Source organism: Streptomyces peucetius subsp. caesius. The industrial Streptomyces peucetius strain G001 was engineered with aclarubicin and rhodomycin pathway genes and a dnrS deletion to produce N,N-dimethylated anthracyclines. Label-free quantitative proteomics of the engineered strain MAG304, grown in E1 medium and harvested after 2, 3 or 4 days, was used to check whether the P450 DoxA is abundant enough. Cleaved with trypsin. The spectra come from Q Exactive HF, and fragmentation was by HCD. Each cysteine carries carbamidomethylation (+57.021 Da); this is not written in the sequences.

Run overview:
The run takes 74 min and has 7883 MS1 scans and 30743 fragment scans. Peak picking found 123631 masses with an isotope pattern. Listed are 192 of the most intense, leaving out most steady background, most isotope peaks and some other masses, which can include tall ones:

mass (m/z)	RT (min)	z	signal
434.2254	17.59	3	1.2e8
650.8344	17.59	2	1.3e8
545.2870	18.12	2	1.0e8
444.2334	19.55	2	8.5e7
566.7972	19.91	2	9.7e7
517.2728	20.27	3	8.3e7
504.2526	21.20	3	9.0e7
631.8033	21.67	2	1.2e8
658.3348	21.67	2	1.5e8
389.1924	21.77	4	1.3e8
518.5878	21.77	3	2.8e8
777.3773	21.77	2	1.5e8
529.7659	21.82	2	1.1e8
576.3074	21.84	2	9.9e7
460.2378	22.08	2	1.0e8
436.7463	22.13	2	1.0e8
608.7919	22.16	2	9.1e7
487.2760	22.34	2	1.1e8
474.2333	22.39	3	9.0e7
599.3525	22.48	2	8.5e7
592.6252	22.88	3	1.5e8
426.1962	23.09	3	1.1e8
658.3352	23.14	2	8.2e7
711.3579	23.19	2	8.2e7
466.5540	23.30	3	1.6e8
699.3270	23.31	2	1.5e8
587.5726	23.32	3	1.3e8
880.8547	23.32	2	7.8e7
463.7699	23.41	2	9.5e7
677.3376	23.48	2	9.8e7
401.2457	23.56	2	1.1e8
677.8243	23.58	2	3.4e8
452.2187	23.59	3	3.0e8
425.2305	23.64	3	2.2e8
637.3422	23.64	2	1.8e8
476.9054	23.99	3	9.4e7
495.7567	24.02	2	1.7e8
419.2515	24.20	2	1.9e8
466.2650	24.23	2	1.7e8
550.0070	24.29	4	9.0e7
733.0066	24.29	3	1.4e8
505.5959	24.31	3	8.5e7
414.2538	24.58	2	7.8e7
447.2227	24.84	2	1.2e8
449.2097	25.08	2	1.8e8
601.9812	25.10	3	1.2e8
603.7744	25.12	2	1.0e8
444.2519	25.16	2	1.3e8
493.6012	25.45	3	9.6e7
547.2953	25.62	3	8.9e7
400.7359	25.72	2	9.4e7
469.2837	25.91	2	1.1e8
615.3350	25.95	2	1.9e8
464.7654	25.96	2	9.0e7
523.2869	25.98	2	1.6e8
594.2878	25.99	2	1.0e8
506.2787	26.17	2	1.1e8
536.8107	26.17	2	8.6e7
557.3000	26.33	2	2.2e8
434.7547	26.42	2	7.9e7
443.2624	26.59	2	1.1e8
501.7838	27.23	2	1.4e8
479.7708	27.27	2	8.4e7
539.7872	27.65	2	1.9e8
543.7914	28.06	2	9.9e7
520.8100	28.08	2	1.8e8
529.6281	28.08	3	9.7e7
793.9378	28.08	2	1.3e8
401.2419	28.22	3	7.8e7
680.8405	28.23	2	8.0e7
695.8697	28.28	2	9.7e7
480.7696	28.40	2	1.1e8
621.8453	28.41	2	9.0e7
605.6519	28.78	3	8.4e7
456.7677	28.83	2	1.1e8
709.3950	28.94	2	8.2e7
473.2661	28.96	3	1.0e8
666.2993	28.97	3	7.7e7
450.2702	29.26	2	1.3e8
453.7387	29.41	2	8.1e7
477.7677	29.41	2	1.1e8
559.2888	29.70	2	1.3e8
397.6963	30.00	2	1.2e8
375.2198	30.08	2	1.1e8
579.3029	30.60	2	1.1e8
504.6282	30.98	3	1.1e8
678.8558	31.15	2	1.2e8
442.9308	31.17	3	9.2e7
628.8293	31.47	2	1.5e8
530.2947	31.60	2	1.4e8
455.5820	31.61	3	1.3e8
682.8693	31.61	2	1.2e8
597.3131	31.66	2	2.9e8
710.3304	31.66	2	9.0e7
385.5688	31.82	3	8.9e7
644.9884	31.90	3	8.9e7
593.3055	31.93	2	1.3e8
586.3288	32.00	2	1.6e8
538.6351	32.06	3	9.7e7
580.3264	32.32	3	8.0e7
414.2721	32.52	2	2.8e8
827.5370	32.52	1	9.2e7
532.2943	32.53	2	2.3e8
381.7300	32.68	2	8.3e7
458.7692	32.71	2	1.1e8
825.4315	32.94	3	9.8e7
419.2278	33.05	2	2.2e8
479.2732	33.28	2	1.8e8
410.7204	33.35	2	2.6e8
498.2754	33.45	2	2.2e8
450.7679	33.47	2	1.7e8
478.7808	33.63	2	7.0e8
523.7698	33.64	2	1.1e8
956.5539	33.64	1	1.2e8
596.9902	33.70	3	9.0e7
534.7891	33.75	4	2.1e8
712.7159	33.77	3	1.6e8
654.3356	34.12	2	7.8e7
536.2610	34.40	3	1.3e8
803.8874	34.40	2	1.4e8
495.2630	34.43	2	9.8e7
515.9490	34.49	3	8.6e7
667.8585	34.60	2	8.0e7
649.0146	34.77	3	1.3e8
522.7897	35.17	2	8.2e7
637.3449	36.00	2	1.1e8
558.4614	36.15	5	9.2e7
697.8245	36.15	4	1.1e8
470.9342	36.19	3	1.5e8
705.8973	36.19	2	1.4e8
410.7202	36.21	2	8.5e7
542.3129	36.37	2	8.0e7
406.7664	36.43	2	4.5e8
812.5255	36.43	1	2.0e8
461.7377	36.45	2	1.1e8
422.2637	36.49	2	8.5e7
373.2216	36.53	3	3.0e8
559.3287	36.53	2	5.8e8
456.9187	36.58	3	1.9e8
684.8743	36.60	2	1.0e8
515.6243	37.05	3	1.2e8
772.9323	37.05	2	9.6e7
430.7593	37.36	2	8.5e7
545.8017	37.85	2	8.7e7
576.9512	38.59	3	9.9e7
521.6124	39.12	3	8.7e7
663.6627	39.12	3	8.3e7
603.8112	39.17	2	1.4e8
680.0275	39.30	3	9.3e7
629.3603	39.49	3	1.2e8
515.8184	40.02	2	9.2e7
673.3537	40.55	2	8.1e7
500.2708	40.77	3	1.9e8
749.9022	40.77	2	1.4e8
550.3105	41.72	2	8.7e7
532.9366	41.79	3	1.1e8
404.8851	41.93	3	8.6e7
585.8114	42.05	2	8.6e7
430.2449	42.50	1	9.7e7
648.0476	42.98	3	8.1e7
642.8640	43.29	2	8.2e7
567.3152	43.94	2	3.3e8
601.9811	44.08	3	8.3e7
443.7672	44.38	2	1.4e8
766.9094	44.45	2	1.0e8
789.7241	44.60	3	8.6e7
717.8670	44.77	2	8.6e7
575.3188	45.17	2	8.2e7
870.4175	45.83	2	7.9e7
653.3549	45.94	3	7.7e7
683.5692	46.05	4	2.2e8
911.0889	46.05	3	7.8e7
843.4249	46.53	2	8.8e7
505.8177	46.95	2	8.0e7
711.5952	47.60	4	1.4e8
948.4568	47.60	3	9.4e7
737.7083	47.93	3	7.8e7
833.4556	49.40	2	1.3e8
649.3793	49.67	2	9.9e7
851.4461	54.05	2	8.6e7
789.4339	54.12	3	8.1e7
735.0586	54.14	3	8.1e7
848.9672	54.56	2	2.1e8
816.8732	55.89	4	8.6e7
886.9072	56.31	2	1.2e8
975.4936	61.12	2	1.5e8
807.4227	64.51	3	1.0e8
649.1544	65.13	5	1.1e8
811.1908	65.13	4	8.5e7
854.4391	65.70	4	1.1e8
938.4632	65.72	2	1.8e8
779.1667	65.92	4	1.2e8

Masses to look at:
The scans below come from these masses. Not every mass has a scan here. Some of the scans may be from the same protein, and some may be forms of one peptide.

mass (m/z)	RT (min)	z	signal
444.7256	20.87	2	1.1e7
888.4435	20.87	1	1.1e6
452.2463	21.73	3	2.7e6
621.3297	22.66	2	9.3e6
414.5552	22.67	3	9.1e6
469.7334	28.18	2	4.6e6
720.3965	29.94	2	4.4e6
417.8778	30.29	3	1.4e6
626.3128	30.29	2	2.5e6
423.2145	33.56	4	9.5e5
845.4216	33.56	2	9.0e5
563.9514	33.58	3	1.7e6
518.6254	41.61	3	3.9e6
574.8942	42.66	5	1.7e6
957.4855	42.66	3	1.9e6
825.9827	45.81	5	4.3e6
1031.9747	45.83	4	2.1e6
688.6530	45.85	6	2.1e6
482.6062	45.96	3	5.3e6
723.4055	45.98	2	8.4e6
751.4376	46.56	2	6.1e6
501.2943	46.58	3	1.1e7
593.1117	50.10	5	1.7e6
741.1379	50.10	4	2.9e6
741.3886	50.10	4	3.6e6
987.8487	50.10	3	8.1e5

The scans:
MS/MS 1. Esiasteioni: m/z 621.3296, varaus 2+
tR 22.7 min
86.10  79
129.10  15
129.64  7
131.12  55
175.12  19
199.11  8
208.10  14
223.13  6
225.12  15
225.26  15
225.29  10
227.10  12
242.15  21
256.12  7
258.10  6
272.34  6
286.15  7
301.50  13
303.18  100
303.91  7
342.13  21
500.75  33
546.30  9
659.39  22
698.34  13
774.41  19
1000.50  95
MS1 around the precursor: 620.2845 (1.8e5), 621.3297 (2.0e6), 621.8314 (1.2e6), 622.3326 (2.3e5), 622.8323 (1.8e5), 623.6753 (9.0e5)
Peptide: LQPEDIKDQR, probability 0.99
Peak assignments: 175.12 y1 +R | 303.18 y2 +Q | 546.30 y4 +KD | 659.39 y5 +I | 774.41 y6 +D | 1000.50 y8 +PE | 500.75 y8²⁺ | 242.15 b2 +LQ | 286.15 y2-NH3 | 225.12 b2-NH3 | 199.11 PE-CO internal | 227.10 PE internal | 342.13 PED internal | 698.34 PEDIKD internal | 86.10 imm. L/I

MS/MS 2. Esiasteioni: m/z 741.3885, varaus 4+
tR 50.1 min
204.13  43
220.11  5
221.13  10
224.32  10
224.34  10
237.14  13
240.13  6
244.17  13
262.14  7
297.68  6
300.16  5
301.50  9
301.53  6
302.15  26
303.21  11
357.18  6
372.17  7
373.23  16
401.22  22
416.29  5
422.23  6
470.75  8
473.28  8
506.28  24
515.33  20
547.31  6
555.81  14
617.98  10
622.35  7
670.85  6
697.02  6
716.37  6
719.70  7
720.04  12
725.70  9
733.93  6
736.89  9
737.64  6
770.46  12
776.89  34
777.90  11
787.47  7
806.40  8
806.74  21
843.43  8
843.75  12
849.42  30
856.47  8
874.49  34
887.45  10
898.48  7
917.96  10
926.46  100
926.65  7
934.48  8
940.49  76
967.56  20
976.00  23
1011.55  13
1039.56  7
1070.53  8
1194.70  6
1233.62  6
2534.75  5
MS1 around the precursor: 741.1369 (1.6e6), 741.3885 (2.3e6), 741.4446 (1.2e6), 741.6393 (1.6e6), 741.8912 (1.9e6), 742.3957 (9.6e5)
Peptide: RAGHTVIGYDRNPDLADVHSLEELVGK isolated at M+1, probability 0.99
Peak assignments: 204.13 y2 +GK | 303.21 y3 +V | 416.29 y4 +L | 787.47 y7 +LEE | 874.49 y8 +S | 1011.55 y9 +H | 506.28 y9²⁺ | 555.81 y10²⁺ +V | 422.23 b4 | 262.14 b5²⁺ +T | 622.35 b6 +V | 1070.53 b10 | 670.85 b12²⁺ +RN | 776.89 b14²⁺ +PD | 926.46 b17²⁺ +LAD | 617.98 b17³⁺ | 976.00 b18²⁺ +V | 725.70 b20³⁺ +HS | 806.40 b22³⁺ +LE | 849.42 b23³⁺ +E | 547.31 y10-NH3²⁺ | 917.96 b17-NH3²⁺ | 736.89 prec-NH3⁴⁺ | 237.14 VH internal | 300.16 DLA internal | 806.74 b22³⁺+i

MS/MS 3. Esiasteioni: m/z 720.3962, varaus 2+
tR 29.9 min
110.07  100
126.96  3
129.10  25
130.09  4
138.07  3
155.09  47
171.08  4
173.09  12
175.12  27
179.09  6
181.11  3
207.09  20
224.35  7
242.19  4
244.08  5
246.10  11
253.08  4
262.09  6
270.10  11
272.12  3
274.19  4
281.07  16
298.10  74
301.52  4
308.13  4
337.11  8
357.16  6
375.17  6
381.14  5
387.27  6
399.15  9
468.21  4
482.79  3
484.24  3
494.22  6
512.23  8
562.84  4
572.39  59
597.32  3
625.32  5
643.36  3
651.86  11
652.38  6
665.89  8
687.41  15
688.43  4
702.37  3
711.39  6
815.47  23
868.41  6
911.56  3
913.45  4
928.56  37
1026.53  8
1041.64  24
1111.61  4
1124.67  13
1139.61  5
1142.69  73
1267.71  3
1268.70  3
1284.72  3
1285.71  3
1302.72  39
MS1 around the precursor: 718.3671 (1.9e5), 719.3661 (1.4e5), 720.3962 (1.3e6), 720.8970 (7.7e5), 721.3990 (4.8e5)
Peptide: none found

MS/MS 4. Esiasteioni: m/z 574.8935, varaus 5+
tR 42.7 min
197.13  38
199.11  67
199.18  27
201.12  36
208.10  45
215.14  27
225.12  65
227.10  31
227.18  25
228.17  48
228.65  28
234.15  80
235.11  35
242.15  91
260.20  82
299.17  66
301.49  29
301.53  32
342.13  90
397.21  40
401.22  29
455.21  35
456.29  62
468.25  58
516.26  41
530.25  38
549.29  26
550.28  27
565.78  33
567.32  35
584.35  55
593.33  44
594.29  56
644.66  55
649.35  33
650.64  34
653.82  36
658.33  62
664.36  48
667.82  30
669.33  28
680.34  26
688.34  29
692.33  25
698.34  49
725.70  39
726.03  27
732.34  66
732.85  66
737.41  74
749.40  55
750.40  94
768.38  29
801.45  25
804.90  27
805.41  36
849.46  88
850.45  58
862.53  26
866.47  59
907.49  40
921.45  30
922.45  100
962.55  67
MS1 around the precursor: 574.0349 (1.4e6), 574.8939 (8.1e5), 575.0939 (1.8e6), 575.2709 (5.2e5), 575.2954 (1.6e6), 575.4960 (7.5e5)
Peptide: LQPEDIKDQRELEWSHEGIVAYSK, probability 0.90
Peak assignments: 234.15 y2 +SK | 397.21 y3 +Y | 199.11 y3²⁺ | 567.32 y5 +VA | 737.41 y7 +GI | 866.47 y8 +E | 644.66 y16³⁺ | 725.70 y18³⁺ +KD | 242.15 b2 +LQ | 468.25 b4 +PE | 550.28 y5-NH3 | 225.12 b2-NH3 | 922.45 b8-NH3 | 342.13 PED internal | 455.21 PEDI internal | 698.34 PEDIKD internal

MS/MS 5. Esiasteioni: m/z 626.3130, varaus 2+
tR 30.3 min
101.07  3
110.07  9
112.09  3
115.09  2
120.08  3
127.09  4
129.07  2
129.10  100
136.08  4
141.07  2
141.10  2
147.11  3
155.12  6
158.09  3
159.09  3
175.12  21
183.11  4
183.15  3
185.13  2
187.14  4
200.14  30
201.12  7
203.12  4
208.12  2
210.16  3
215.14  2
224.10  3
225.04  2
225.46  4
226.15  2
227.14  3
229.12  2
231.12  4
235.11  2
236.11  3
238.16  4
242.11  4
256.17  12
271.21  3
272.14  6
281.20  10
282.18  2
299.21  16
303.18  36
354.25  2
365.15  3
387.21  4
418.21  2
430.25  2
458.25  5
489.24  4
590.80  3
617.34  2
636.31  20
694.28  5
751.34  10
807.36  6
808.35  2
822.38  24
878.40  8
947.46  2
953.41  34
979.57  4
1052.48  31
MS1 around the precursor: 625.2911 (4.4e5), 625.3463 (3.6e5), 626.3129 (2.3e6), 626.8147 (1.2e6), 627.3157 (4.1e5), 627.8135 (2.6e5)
Peptide: AKVMADFADGAR, probability 0.99
Peak assignments: 175.12 y1 +R | 303.18 y3 +GA | 418.21 y4 +D | 489.24 y5 +A | 636.31 y6 +F | 751.34 y7 +D | 822.38 y8 +A | 953.41 y9 +M | 1052.48 y10 +V | 590.80 y11²⁺ +K | 200.14 b2 +AK | 299.21 b3 +V | 430.25 b4 +M | 158.09 y1-NH3 | 183.11 b2-NH3 | 281.20 b3-H2O | 282.18 b3-NH3 | 271.21 a3 | 101.07 GA-CO internal | 129.07 GA internal | 203.12 VM-CO internal | 231.12 VM internal | 112.09 imm. R-NH3 | 120.08 imm. F

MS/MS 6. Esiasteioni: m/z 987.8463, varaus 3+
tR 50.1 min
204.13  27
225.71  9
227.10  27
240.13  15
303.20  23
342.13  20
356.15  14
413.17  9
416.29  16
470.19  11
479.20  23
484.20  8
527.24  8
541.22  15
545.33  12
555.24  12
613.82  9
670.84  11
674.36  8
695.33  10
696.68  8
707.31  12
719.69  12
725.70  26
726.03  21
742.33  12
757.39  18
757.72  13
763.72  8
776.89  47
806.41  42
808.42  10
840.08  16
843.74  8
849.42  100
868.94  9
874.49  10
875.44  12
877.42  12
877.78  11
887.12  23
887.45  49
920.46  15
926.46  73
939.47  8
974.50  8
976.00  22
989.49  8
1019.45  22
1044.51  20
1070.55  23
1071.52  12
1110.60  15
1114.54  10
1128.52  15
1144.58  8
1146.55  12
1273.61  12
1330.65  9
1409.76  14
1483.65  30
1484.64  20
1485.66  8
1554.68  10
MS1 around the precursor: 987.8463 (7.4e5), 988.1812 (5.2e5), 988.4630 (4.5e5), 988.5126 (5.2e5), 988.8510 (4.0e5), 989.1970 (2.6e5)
Peptide: RAGHTVIGYDRNPDLADVHSLEELVGK, probability 0.99
Peak assignments: 204.13 y2 +GK | 303.20 y3 +V | 416.29 y4 +L | 545.33 y5 +E | 674.36 y6 +E | 874.49 y8 +SL | 1110.60 y10 +VH | 1409.76 y13 +LAD | 1070.55 b10 | 613.82 b11²⁺ +R | 670.84 b12²⁺ +N | 776.89 b14²⁺ +PD | 868.94 b16²⁺ +LA | 926.46 b17²⁺ +D | 976.00 b18²⁺ +V | 1044.51 b19²⁺ +H | 1144.58 b21²⁺ +SL | 1273.61 b23²⁺ +EE | 1330.65 y24-NH3²⁺

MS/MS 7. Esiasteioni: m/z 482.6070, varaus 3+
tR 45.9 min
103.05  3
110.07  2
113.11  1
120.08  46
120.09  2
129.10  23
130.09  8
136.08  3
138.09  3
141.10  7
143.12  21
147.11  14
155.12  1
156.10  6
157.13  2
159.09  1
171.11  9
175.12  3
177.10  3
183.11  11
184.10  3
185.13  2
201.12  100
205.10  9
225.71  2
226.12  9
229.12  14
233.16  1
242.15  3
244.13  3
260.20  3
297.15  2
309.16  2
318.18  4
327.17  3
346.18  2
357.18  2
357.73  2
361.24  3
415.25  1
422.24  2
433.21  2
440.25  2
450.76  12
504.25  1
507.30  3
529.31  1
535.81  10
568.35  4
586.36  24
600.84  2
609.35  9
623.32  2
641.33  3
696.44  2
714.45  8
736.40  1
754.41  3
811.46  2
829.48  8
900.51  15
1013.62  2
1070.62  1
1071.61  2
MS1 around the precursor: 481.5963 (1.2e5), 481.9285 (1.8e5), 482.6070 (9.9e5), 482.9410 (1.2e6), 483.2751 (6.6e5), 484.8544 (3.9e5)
Peptide: DLFGIADKPQTIK, probability 0.99
Peak assignments: 147.11 y1 +K | 260.20 y2 +I | 361.24 y3 +T | 586.36 y5 +PQ | 714.45 y6 +K | 357.73 y6²⁺ | 829.48 y7 +D | 415.25 y7²⁺ | 900.51 y8 +A | 450.76 y8²⁺ | 507.30 y9²⁺ +I | 1070.62 y10 +G | 535.81 y10²⁺ | 609.35 y11²⁺ +F | 229.12 b2 +DL | 433.21 b4 +FG | 129.10 y1-H2O | 130.09 y1-NH3 | 568.35 y5-H2O | 696.44 y6-H2O | 811.46 y7-H2O | 201.12 a2 | 143.12 GI-CO internal | 157.13 IA-CO internal | 171.11 GI internal | 177.10 FG-CO internal | 185.13 IA internal | 205.10 FG internal | 226.12 PQ internal | 242.15 GIA internal | 244.13 DK internal | 309.16 PQT-H2O internal | 318.18 LFG internal | 327.17 PQT internal | 357.18 GIAD internal | 440.25 PQTI internal | 120.08 imm. F

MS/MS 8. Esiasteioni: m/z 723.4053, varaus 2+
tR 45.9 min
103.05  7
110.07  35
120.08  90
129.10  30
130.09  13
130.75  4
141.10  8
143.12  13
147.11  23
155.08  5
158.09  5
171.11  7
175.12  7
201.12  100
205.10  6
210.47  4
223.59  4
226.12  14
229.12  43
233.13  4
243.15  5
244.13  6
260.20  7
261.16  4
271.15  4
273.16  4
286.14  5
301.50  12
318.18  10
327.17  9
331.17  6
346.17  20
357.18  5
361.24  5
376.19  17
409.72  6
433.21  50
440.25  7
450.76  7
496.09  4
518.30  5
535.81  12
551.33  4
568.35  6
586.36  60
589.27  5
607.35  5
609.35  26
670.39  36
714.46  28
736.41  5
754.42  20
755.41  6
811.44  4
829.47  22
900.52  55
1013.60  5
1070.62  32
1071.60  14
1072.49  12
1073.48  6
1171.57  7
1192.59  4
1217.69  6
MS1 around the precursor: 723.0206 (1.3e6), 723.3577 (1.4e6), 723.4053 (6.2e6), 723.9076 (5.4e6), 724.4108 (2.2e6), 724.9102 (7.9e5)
Same neutral mass as scan 7, in a different charge state and at about the same time. The peaks in common include that scan's y5, y6, y7, y8, y8²⁺, y10, y10²⁺ and y11²⁺.
Peptide: DLFGIADKPQTIK, probability 0.99
Peak assignments: 147.11 y1 +K | 260.20 y2 +I | 361.24 y3 +T | 586.36 y5 +PQ | 714.46 y6 +K | 829.47 y7 +D | 900.52 y8 +A | 450.76 y8²⁺ | 1013.60 y9 +I | 1070.62 y10 +G | 535.81 y10²⁺ | 1217.69 y11 +F | 609.35 y11²⁺ | 229.12 b2 +DL | 376.19 b3 +F | 433.21 b4 +G | 129.10 y1-H2O | 130.09 y1-NH3 | 568.35 y5-H2O | 201.12 a2 | 143.12 GI-CO internal | 171.11 GI internal | 205.10 FG internal | 226.12 PQ internal | 244.13 DK internal | 261.16 LF internal | 318.18 LFG internal | 327.17 PQT internal | 357.18 GIAD internal | 440.25 PQTI internal | 120.08 imm. F

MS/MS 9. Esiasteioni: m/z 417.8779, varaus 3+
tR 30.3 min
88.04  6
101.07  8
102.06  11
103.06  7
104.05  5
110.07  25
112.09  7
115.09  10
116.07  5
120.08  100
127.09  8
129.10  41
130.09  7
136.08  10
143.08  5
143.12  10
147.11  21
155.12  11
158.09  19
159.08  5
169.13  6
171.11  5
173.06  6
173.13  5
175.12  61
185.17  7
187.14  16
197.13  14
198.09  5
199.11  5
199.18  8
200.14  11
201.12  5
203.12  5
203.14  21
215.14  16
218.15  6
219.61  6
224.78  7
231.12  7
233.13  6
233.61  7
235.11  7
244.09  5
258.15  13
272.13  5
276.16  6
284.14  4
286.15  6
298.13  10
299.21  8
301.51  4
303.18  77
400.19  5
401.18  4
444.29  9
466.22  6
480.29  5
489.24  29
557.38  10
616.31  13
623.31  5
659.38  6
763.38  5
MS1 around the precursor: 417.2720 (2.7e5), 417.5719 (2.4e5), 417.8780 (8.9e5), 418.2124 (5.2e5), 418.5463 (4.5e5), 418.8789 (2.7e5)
Same neutral mass as scan 5, in a different charge state and at about the same time. Recurring here: that scan's b2, b3, y1, y3 and y5.
Peptide: AKVMADFADGAR, probability 0.98
Peak assignments: 175.12 y1 +R | 303.18 y3 +GA | 489.24 y5 +AD | 200.14 b2 +AK | 299.21 b3 +V | 616.31 b6 +MAD | 763.38 b7 +F | 158.09 y1-NH3 | 286.15 y3-NH3 | 400.19 y4-H2O | 401.18 y4-NH3 | 466.22 b9-H2O²⁺ | 173.06 DG internal | 203.12 VM-CO internal | 231.12 VM internal | 244.09 ADG internal | 88.04 imm. D | 104.05 imm. M | 112.09 imm. R-NH3 | 120.08 imm. F

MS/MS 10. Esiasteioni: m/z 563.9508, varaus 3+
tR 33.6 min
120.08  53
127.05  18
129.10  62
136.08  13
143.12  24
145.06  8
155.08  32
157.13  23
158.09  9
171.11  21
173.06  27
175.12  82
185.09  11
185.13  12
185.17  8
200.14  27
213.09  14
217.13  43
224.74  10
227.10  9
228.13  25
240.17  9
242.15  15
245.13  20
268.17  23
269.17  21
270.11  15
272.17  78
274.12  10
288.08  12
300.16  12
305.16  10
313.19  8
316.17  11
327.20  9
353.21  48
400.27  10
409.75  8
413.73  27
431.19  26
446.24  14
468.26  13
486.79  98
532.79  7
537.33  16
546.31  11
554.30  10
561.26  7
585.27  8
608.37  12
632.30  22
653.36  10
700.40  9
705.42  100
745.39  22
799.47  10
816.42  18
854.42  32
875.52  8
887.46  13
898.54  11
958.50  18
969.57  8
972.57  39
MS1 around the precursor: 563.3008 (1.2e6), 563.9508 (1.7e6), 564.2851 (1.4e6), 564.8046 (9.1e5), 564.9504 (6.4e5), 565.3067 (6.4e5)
Peptide: GDDPFADPGLPAHKPR, probability 0.99
Peak assignments: 175.12 y1 +R | 272.17 y2 +P | 400.27 y3 +K | 537.33 y4 +H | 269.17 y4²⁺ | 608.37 y5 +A | 705.42 y6 +P | 353.21 y6²⁺ | 409.75 y7²⁺ +L | 875.52 y8 +G | 972.57 y9 +P | 486.79 y9²⁺ | 653.36 y12²⁺ +FAD | 468.26 y13³⁺ +P | 173.06 b2 +GD | 288.08 b3 +D | 158.09 y1-NH3 | 145.06 a2 | 143.12 GL-CO internal | 155.08 PG internal | 171.11 GL internal | 185.09 DP-CO internal | 213.09 DP internal | 217.13 PF-CO internal | 245.13 PF internal | 268.17 PGL internal | 270.11 DPG internal | 316.17 PFA internal | 431.19 DPFA internal | 585.27 PFADPG internal | 120.08 imm. F

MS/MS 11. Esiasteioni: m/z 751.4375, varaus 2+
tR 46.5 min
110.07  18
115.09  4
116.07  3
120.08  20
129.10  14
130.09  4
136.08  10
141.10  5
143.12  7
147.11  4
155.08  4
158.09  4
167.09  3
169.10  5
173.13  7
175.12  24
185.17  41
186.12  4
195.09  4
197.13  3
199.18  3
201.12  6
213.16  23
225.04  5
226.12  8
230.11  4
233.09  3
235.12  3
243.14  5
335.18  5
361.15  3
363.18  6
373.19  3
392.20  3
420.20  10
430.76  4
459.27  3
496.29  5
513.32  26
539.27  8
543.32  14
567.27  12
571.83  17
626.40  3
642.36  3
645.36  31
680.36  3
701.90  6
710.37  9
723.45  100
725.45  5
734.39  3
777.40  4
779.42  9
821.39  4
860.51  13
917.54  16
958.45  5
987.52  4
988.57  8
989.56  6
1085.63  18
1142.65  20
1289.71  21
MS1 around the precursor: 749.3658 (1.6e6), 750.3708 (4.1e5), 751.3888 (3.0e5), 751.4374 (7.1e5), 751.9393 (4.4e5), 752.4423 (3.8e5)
Peptide: VIFGPAGHPLPQLR, probability 0.99
Peak assignments: 175.12 y1 +R | 513.32 y4 +PQL | 626.40 y5 +L | 723.45 y6 +P | 860.51 y7 +H | 430.76 y7²⁺ | 917.54 y8 +G | 459.27 y8²⁺ | 988.57 y9 +A | 1085.63 y10 +P | 543.32 y10²⁺ | 1142.65 y11 +G | 571.83 y11²⁺ | 1289.71 y12 +F | 645.36 y12²⁺ | 701.90 y13²⁺ +I | 213.16 b2 +VI | 642.36 b7 | 779.42 b8 +H | 989.56 b10 +PL | 158.09 y1-NH3 | 496.29 b5-H2O | 185.17 a2 | 141.10 PA-CO internal | 155.08 GP internal | 167.09 GH-CO internal | 169.10 PA internal | 195.09 GH internal | 226.12 PQ internal | 235.12 HP internal | 363.18 PAGH internal | 373.19 FGPA internal | 110.07 imm. H | 120.08 imm. F

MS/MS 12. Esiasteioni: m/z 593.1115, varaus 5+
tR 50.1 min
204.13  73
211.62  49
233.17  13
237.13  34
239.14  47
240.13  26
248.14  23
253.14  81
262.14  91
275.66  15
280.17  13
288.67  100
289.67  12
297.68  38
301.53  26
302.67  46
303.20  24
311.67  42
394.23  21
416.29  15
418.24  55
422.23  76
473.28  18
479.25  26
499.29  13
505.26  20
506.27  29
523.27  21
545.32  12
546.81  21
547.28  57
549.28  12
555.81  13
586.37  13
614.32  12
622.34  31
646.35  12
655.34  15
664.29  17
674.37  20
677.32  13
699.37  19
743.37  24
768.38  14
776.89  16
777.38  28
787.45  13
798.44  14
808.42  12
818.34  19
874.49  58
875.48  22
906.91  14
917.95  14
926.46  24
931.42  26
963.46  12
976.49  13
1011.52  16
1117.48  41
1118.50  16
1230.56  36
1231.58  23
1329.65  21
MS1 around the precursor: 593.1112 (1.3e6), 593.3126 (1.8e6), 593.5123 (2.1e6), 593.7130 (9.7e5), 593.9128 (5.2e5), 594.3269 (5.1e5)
The same neutral mass as scan 6, at another charge and at about the same time. Recurring here: scan 6's b14²⁺, b17²⁺, y2, y3, y4, y5, y6 and y8.
Peptide: RAGHTVIGYDRNPDLADVHSLEELVGK, probability 0.99
Peak assignments: 204.13 y2 +GK | 303.20 y3 +V | 416.29 y4 +L | 545.32 y5 +E | 674.37 y6 +E | 787.45 y7 +L | 394.23 y7²⁺ | 874.49 y8 +S | 506.27 y9²⁺ +H | 555.81 y10²⁺ +V | 422.23 b4 | 211.62 b4²⁺ | 523.27 b5 +T | 262.14 b5²⁺ | 622.34 b6 +V | 311.67 b6²⁺ | 776.89 b14²⁺ | 926.46 b17²⁺ +LAD | 546.81 y10-H2O²⁺ | 505.26 b5-H2O | 253.14 b5-H2O²⁺ | 302.67 b6-H2O²⁺ | 768.38 b14-NH3²⁺ | 917.95 b17-NH3²⁺ | 237.13 VH internal | 777.38 b14²⁺+i

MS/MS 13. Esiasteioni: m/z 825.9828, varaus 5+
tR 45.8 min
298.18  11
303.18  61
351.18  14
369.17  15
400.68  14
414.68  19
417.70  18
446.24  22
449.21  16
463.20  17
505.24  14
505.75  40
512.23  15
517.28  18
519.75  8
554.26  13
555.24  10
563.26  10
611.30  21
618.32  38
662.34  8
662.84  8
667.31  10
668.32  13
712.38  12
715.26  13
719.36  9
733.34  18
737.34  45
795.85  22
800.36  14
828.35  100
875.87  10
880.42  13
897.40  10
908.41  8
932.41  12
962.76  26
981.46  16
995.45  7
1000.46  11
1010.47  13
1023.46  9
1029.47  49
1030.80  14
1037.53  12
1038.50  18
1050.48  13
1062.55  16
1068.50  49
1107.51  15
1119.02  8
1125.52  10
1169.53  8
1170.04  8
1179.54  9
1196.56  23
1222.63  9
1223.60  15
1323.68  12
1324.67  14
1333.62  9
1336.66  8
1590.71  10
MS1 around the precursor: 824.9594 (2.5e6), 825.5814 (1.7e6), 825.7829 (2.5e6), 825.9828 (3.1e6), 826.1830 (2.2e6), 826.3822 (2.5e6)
Peptide: ICTHVGCPISLYEQQTHHVLCPCHQSTFDLSDGAR isolated at M+2, probability 0.98
Peak assignments: 303.18 y3 +GAR | 505.24 y5 +SD | 618.32 y6 +L | 733.34 y7 +D | 880.42 y8 +F | 981.46 y9 +T | 1068.50 y10 +S | 1196.56 y11 +Q | 1333.62 y12 +H | 667.31 y12²⁺ | 1590.71 y14 +PC | 795.85 y14²⁺ | 875.87 y15²⁺ +C | 932.41 y16²⁺ +L | 1050.48 y18²⁺ +HV | 1169.53 y20²⁺ +TH | 908.41 y23³⁺ +EQQ | 962.76 y24³⁺ +Y | 1000.46 y25³⁺ +L | 1029.47 y26³⁺ +S | 512.23 b4 | 611.30 b5 +V | 668.32 b6 +G | 828.35 b7 +C | 414.68 b7²⁺ | 463.20 b8²⁺ +P | 519.75 b9²⁺ +I | 1125.52 b10 +S | 563.26 b10²⁺ | 1179.54 y11-NH3 | 1107.51 b10-H2O | 554.26 b10-H2O²⁺ | 800.36 a7 | 298.18 PIS internal

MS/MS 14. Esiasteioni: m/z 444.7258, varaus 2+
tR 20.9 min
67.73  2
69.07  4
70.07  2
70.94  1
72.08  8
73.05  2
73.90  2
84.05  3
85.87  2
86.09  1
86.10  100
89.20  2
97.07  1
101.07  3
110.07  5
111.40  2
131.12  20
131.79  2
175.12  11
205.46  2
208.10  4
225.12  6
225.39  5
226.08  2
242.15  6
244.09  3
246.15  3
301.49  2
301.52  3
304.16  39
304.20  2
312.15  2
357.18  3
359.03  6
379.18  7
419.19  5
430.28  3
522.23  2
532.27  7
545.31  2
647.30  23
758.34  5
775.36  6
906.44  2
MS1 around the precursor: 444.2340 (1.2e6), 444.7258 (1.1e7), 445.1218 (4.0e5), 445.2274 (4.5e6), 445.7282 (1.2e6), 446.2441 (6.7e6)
Peptide: IQDIDER, probability 0.99
Peak assignments: 175.12 y1 +R | 304.16 y2 +E | 419.19 y3 +D | 532.27 y4 +I | 647.30 y5 +D | 775.36 y6 +Q | 242.15 b2 +IQ | 357.18 b3 +D | 758.34 y6-NH3 | 379.18 y6-H2O²⁺ | 225.12 b2-NH3 | 244.09 QD internal | 84.05 imm. E-H2O | 86.10 imm. L/I | 101.07 imm. Q

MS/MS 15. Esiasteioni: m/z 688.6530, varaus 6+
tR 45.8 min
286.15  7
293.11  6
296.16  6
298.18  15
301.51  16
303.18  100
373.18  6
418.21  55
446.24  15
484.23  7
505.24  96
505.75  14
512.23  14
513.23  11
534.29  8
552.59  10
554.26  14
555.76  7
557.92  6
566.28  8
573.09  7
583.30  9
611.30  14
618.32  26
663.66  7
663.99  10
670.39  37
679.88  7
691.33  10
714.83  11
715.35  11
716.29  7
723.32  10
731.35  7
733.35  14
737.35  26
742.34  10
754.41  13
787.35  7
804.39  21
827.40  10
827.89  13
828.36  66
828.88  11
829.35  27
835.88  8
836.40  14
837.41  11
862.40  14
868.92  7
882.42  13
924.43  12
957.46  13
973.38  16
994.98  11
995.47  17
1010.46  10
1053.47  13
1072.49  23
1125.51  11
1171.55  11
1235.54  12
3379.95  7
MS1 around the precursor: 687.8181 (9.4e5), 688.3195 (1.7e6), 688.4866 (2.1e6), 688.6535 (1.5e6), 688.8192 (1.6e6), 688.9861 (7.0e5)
Peptide: ICTHVGCPISLYEQQTHHVLCPCHQSTFDLSDGAR isolated at M+3, probability 0.85
Peak assignments: 303.18 y3 +GAR | 418.21 y4 +D | 505.24 y5 +S | 618.32 y6 +L | 733.35 y7 +D | 512.23 b4 | 611.30 b5 +V | 828.36 b7 +GC | 1125.51 b10 +PIS | 286.15 y3-NH3 | 715.35 y7-H2O | 862.40 y8-H2O | 787.35 y14-NH3²⁺ | 554.26 b10-H2O²⁺ | 1072.49 b18-H2O²⁺ | 484.23 a4 | 583.30 a5 | 293.11 YE internal | 298.18 PIS internal

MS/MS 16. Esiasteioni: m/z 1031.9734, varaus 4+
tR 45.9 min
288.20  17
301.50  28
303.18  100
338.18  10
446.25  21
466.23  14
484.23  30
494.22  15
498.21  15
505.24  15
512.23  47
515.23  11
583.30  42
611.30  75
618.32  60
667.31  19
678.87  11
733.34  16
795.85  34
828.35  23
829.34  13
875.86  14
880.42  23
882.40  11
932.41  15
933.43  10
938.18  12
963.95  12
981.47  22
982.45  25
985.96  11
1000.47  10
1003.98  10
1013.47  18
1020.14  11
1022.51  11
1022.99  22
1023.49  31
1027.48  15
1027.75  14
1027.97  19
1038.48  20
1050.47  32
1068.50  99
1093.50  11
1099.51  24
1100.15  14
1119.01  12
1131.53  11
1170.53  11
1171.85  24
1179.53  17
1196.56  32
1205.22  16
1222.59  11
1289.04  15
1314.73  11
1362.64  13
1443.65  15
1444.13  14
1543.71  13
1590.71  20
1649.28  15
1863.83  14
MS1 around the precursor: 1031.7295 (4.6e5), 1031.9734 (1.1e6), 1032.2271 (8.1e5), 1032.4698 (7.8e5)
Peptide: ICTHVGCPISLYEQ[+0.9840]QTHHVLCPCHQSTFDLSDGAR, probability 0.35; or ICTHVGCPISLYEQQTHHVLCPCHQSTFDLSDGAR isolated at M+1, probability 0.30; or ICTHVGCPISLYEQQ[+0.9840]THHVLCPCHQSTFDLSDGAR, probability 0.30
Peak assignments for the first candidate: 303.18 y3 +GAR | 505.24 y5 +SD | 618.32 y6 +L | 733.34 y7 +D | 880.42 y8 +F | 981.47 y9 +T | 1068.50 y10 +S | 1196.56 y11 +Q | 667.31 y12²⁺ +H | 1590.71 y14 +PC | 795.85 y14²⁺ | 875.86 y15²⁺ +C | 1863.83 y16 +L | 932.41 y16²⁺ | 1050.47 y18²⁺ +HV | 1119.01 y19²⁺ +H | 1444.13 y24²⁺ | 1649.28 y28²⁺ | 1205.22 y31³⁺ +VGC | 512.23 b4 | 611.30 b5 +V | 828.35 b7 +GC | 1038.48 b9 +PI | 1013.47 b17²⁺ | 1131.53 b19²⁺ +HV | 1179.53 y11-NH3 | 494.22 b4-H2O | 484.23 a4 | 583.30 a5 | 1027.48 prec-H2O⁴⁺ | 338.18 THV internal | 498.21 CTHV internal

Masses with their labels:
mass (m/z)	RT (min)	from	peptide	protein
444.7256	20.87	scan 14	IQDIDER	Cytochrome bc1 complex Rieske iron-sulfur subunit (A0ABY6I6T7)
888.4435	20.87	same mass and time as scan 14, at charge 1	IQDIDER	Cytochrome bc1 complex Rieske iron-sulfur subunit (A0ABY6I6T7)
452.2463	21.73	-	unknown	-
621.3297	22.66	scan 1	LQPEDIKDQR	Cytochrome bc1 complex Rieske iron-sulfur subunit (A0ABY6I6T7)
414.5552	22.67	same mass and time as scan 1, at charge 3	LQPEDIKDQR	Cytochrome bc1 complex Rieske iron-sulfur subunit (A0ABY6I6T7)
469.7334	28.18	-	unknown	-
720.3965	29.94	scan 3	unknown	-
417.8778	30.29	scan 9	AKVMADFADGAR	Cytochrome bc1 complex Rieske iron-sulfur subunit (A0ABY6I6T7)
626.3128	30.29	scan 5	AKVMADFADGAR	Cytochrome bc1 complex Rieske iron-sulfur subunit (A0ABY6I6T7)
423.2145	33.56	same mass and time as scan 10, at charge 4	GDDPFADPGLPAHKPR	Cytochrome bc1 complex Rieske iron-sulfur subunit (A0ABY6I6T7)
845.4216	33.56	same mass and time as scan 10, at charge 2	GDDPFADPGLPAHKPR	Cytochrome bc1 complex Rieske iron-sulfur subunit (A0ABY6I6T7)
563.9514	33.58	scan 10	GDDPFADPGLPAHKPR	Cytochrome bc1 complex Rieske iron-sulfur subunit (A0ABY6I6T7)
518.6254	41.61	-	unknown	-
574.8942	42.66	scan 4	LQPEDIKDQRELEWSHEGIVAYSK	Cytochrome bc1 complex Rieske iron-sulfur subunit (A0ABY6I6T7)
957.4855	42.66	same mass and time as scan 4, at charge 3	LQPEDIKDQRELEWSHEGIVAYSK	Cytochrome bc1 complex Rieske iron-sulfur subunit (A0ABY6I6T7)
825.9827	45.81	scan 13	ICTHVGCPISLYEQQTHHVLCPCHQSTFDLSDGAR isolated at M+2	Cytochrome bc1 complex Rieske iron-sulfur subunit (A0ABY6I6T7)
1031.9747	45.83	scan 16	ICTHVGCPISLYEQ[+0.9840]QTHHVLCPCHQSTFDLSDGAR (modification uncertain)	Cytochrome bc1 complex Rieske iron-sulfur subunit (A0ABY6I6T7)
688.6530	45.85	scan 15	ICTHVGCPISLYEQQTHHVLCPCHQSTFDLSDGAR isolated at M+3	Cytochrome bc1 complex Rieske iron-sulfur subunit (A0ABY6I6T7)
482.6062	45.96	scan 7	DLFGIADKPQTIK	-
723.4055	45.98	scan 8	DLFGIADKPQTIK	-
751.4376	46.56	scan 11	VIFGPAGHPLPQLR	Cytochrome bc1 complex Rieske iron-sulfur subunit (A0ABY6I6T7)
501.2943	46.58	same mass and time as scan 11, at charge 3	VIFGPAGHPLPQLR	Cytochrome bc1 complex Rieske iron-sulfur subunit (A0ABY6I6T7)
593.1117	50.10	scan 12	RAGHTVIGYDRNPDLADVHSLEELVGK	-
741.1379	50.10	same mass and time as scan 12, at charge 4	RAGHTVIGYDRNPDLADVHSLEELVGK	-
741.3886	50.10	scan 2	RAGHTVIGYDRNPDLADVHSLEELVGK isolated at M+1	-
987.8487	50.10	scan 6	RAGHTVIGYDRNPDLADVHSLEELVGK	-

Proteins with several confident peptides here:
- Scans 1, 4, 5, 9, 10, 11, 13, 14, 15 and 16: 7 peptides of Cytochrome bc1 complex Rieske iron-sulfur subunit (OGH68_09435, A0ABY6I6T7). These scans cover residues 33-55, 149-160 and 259-331 of its 358 residues.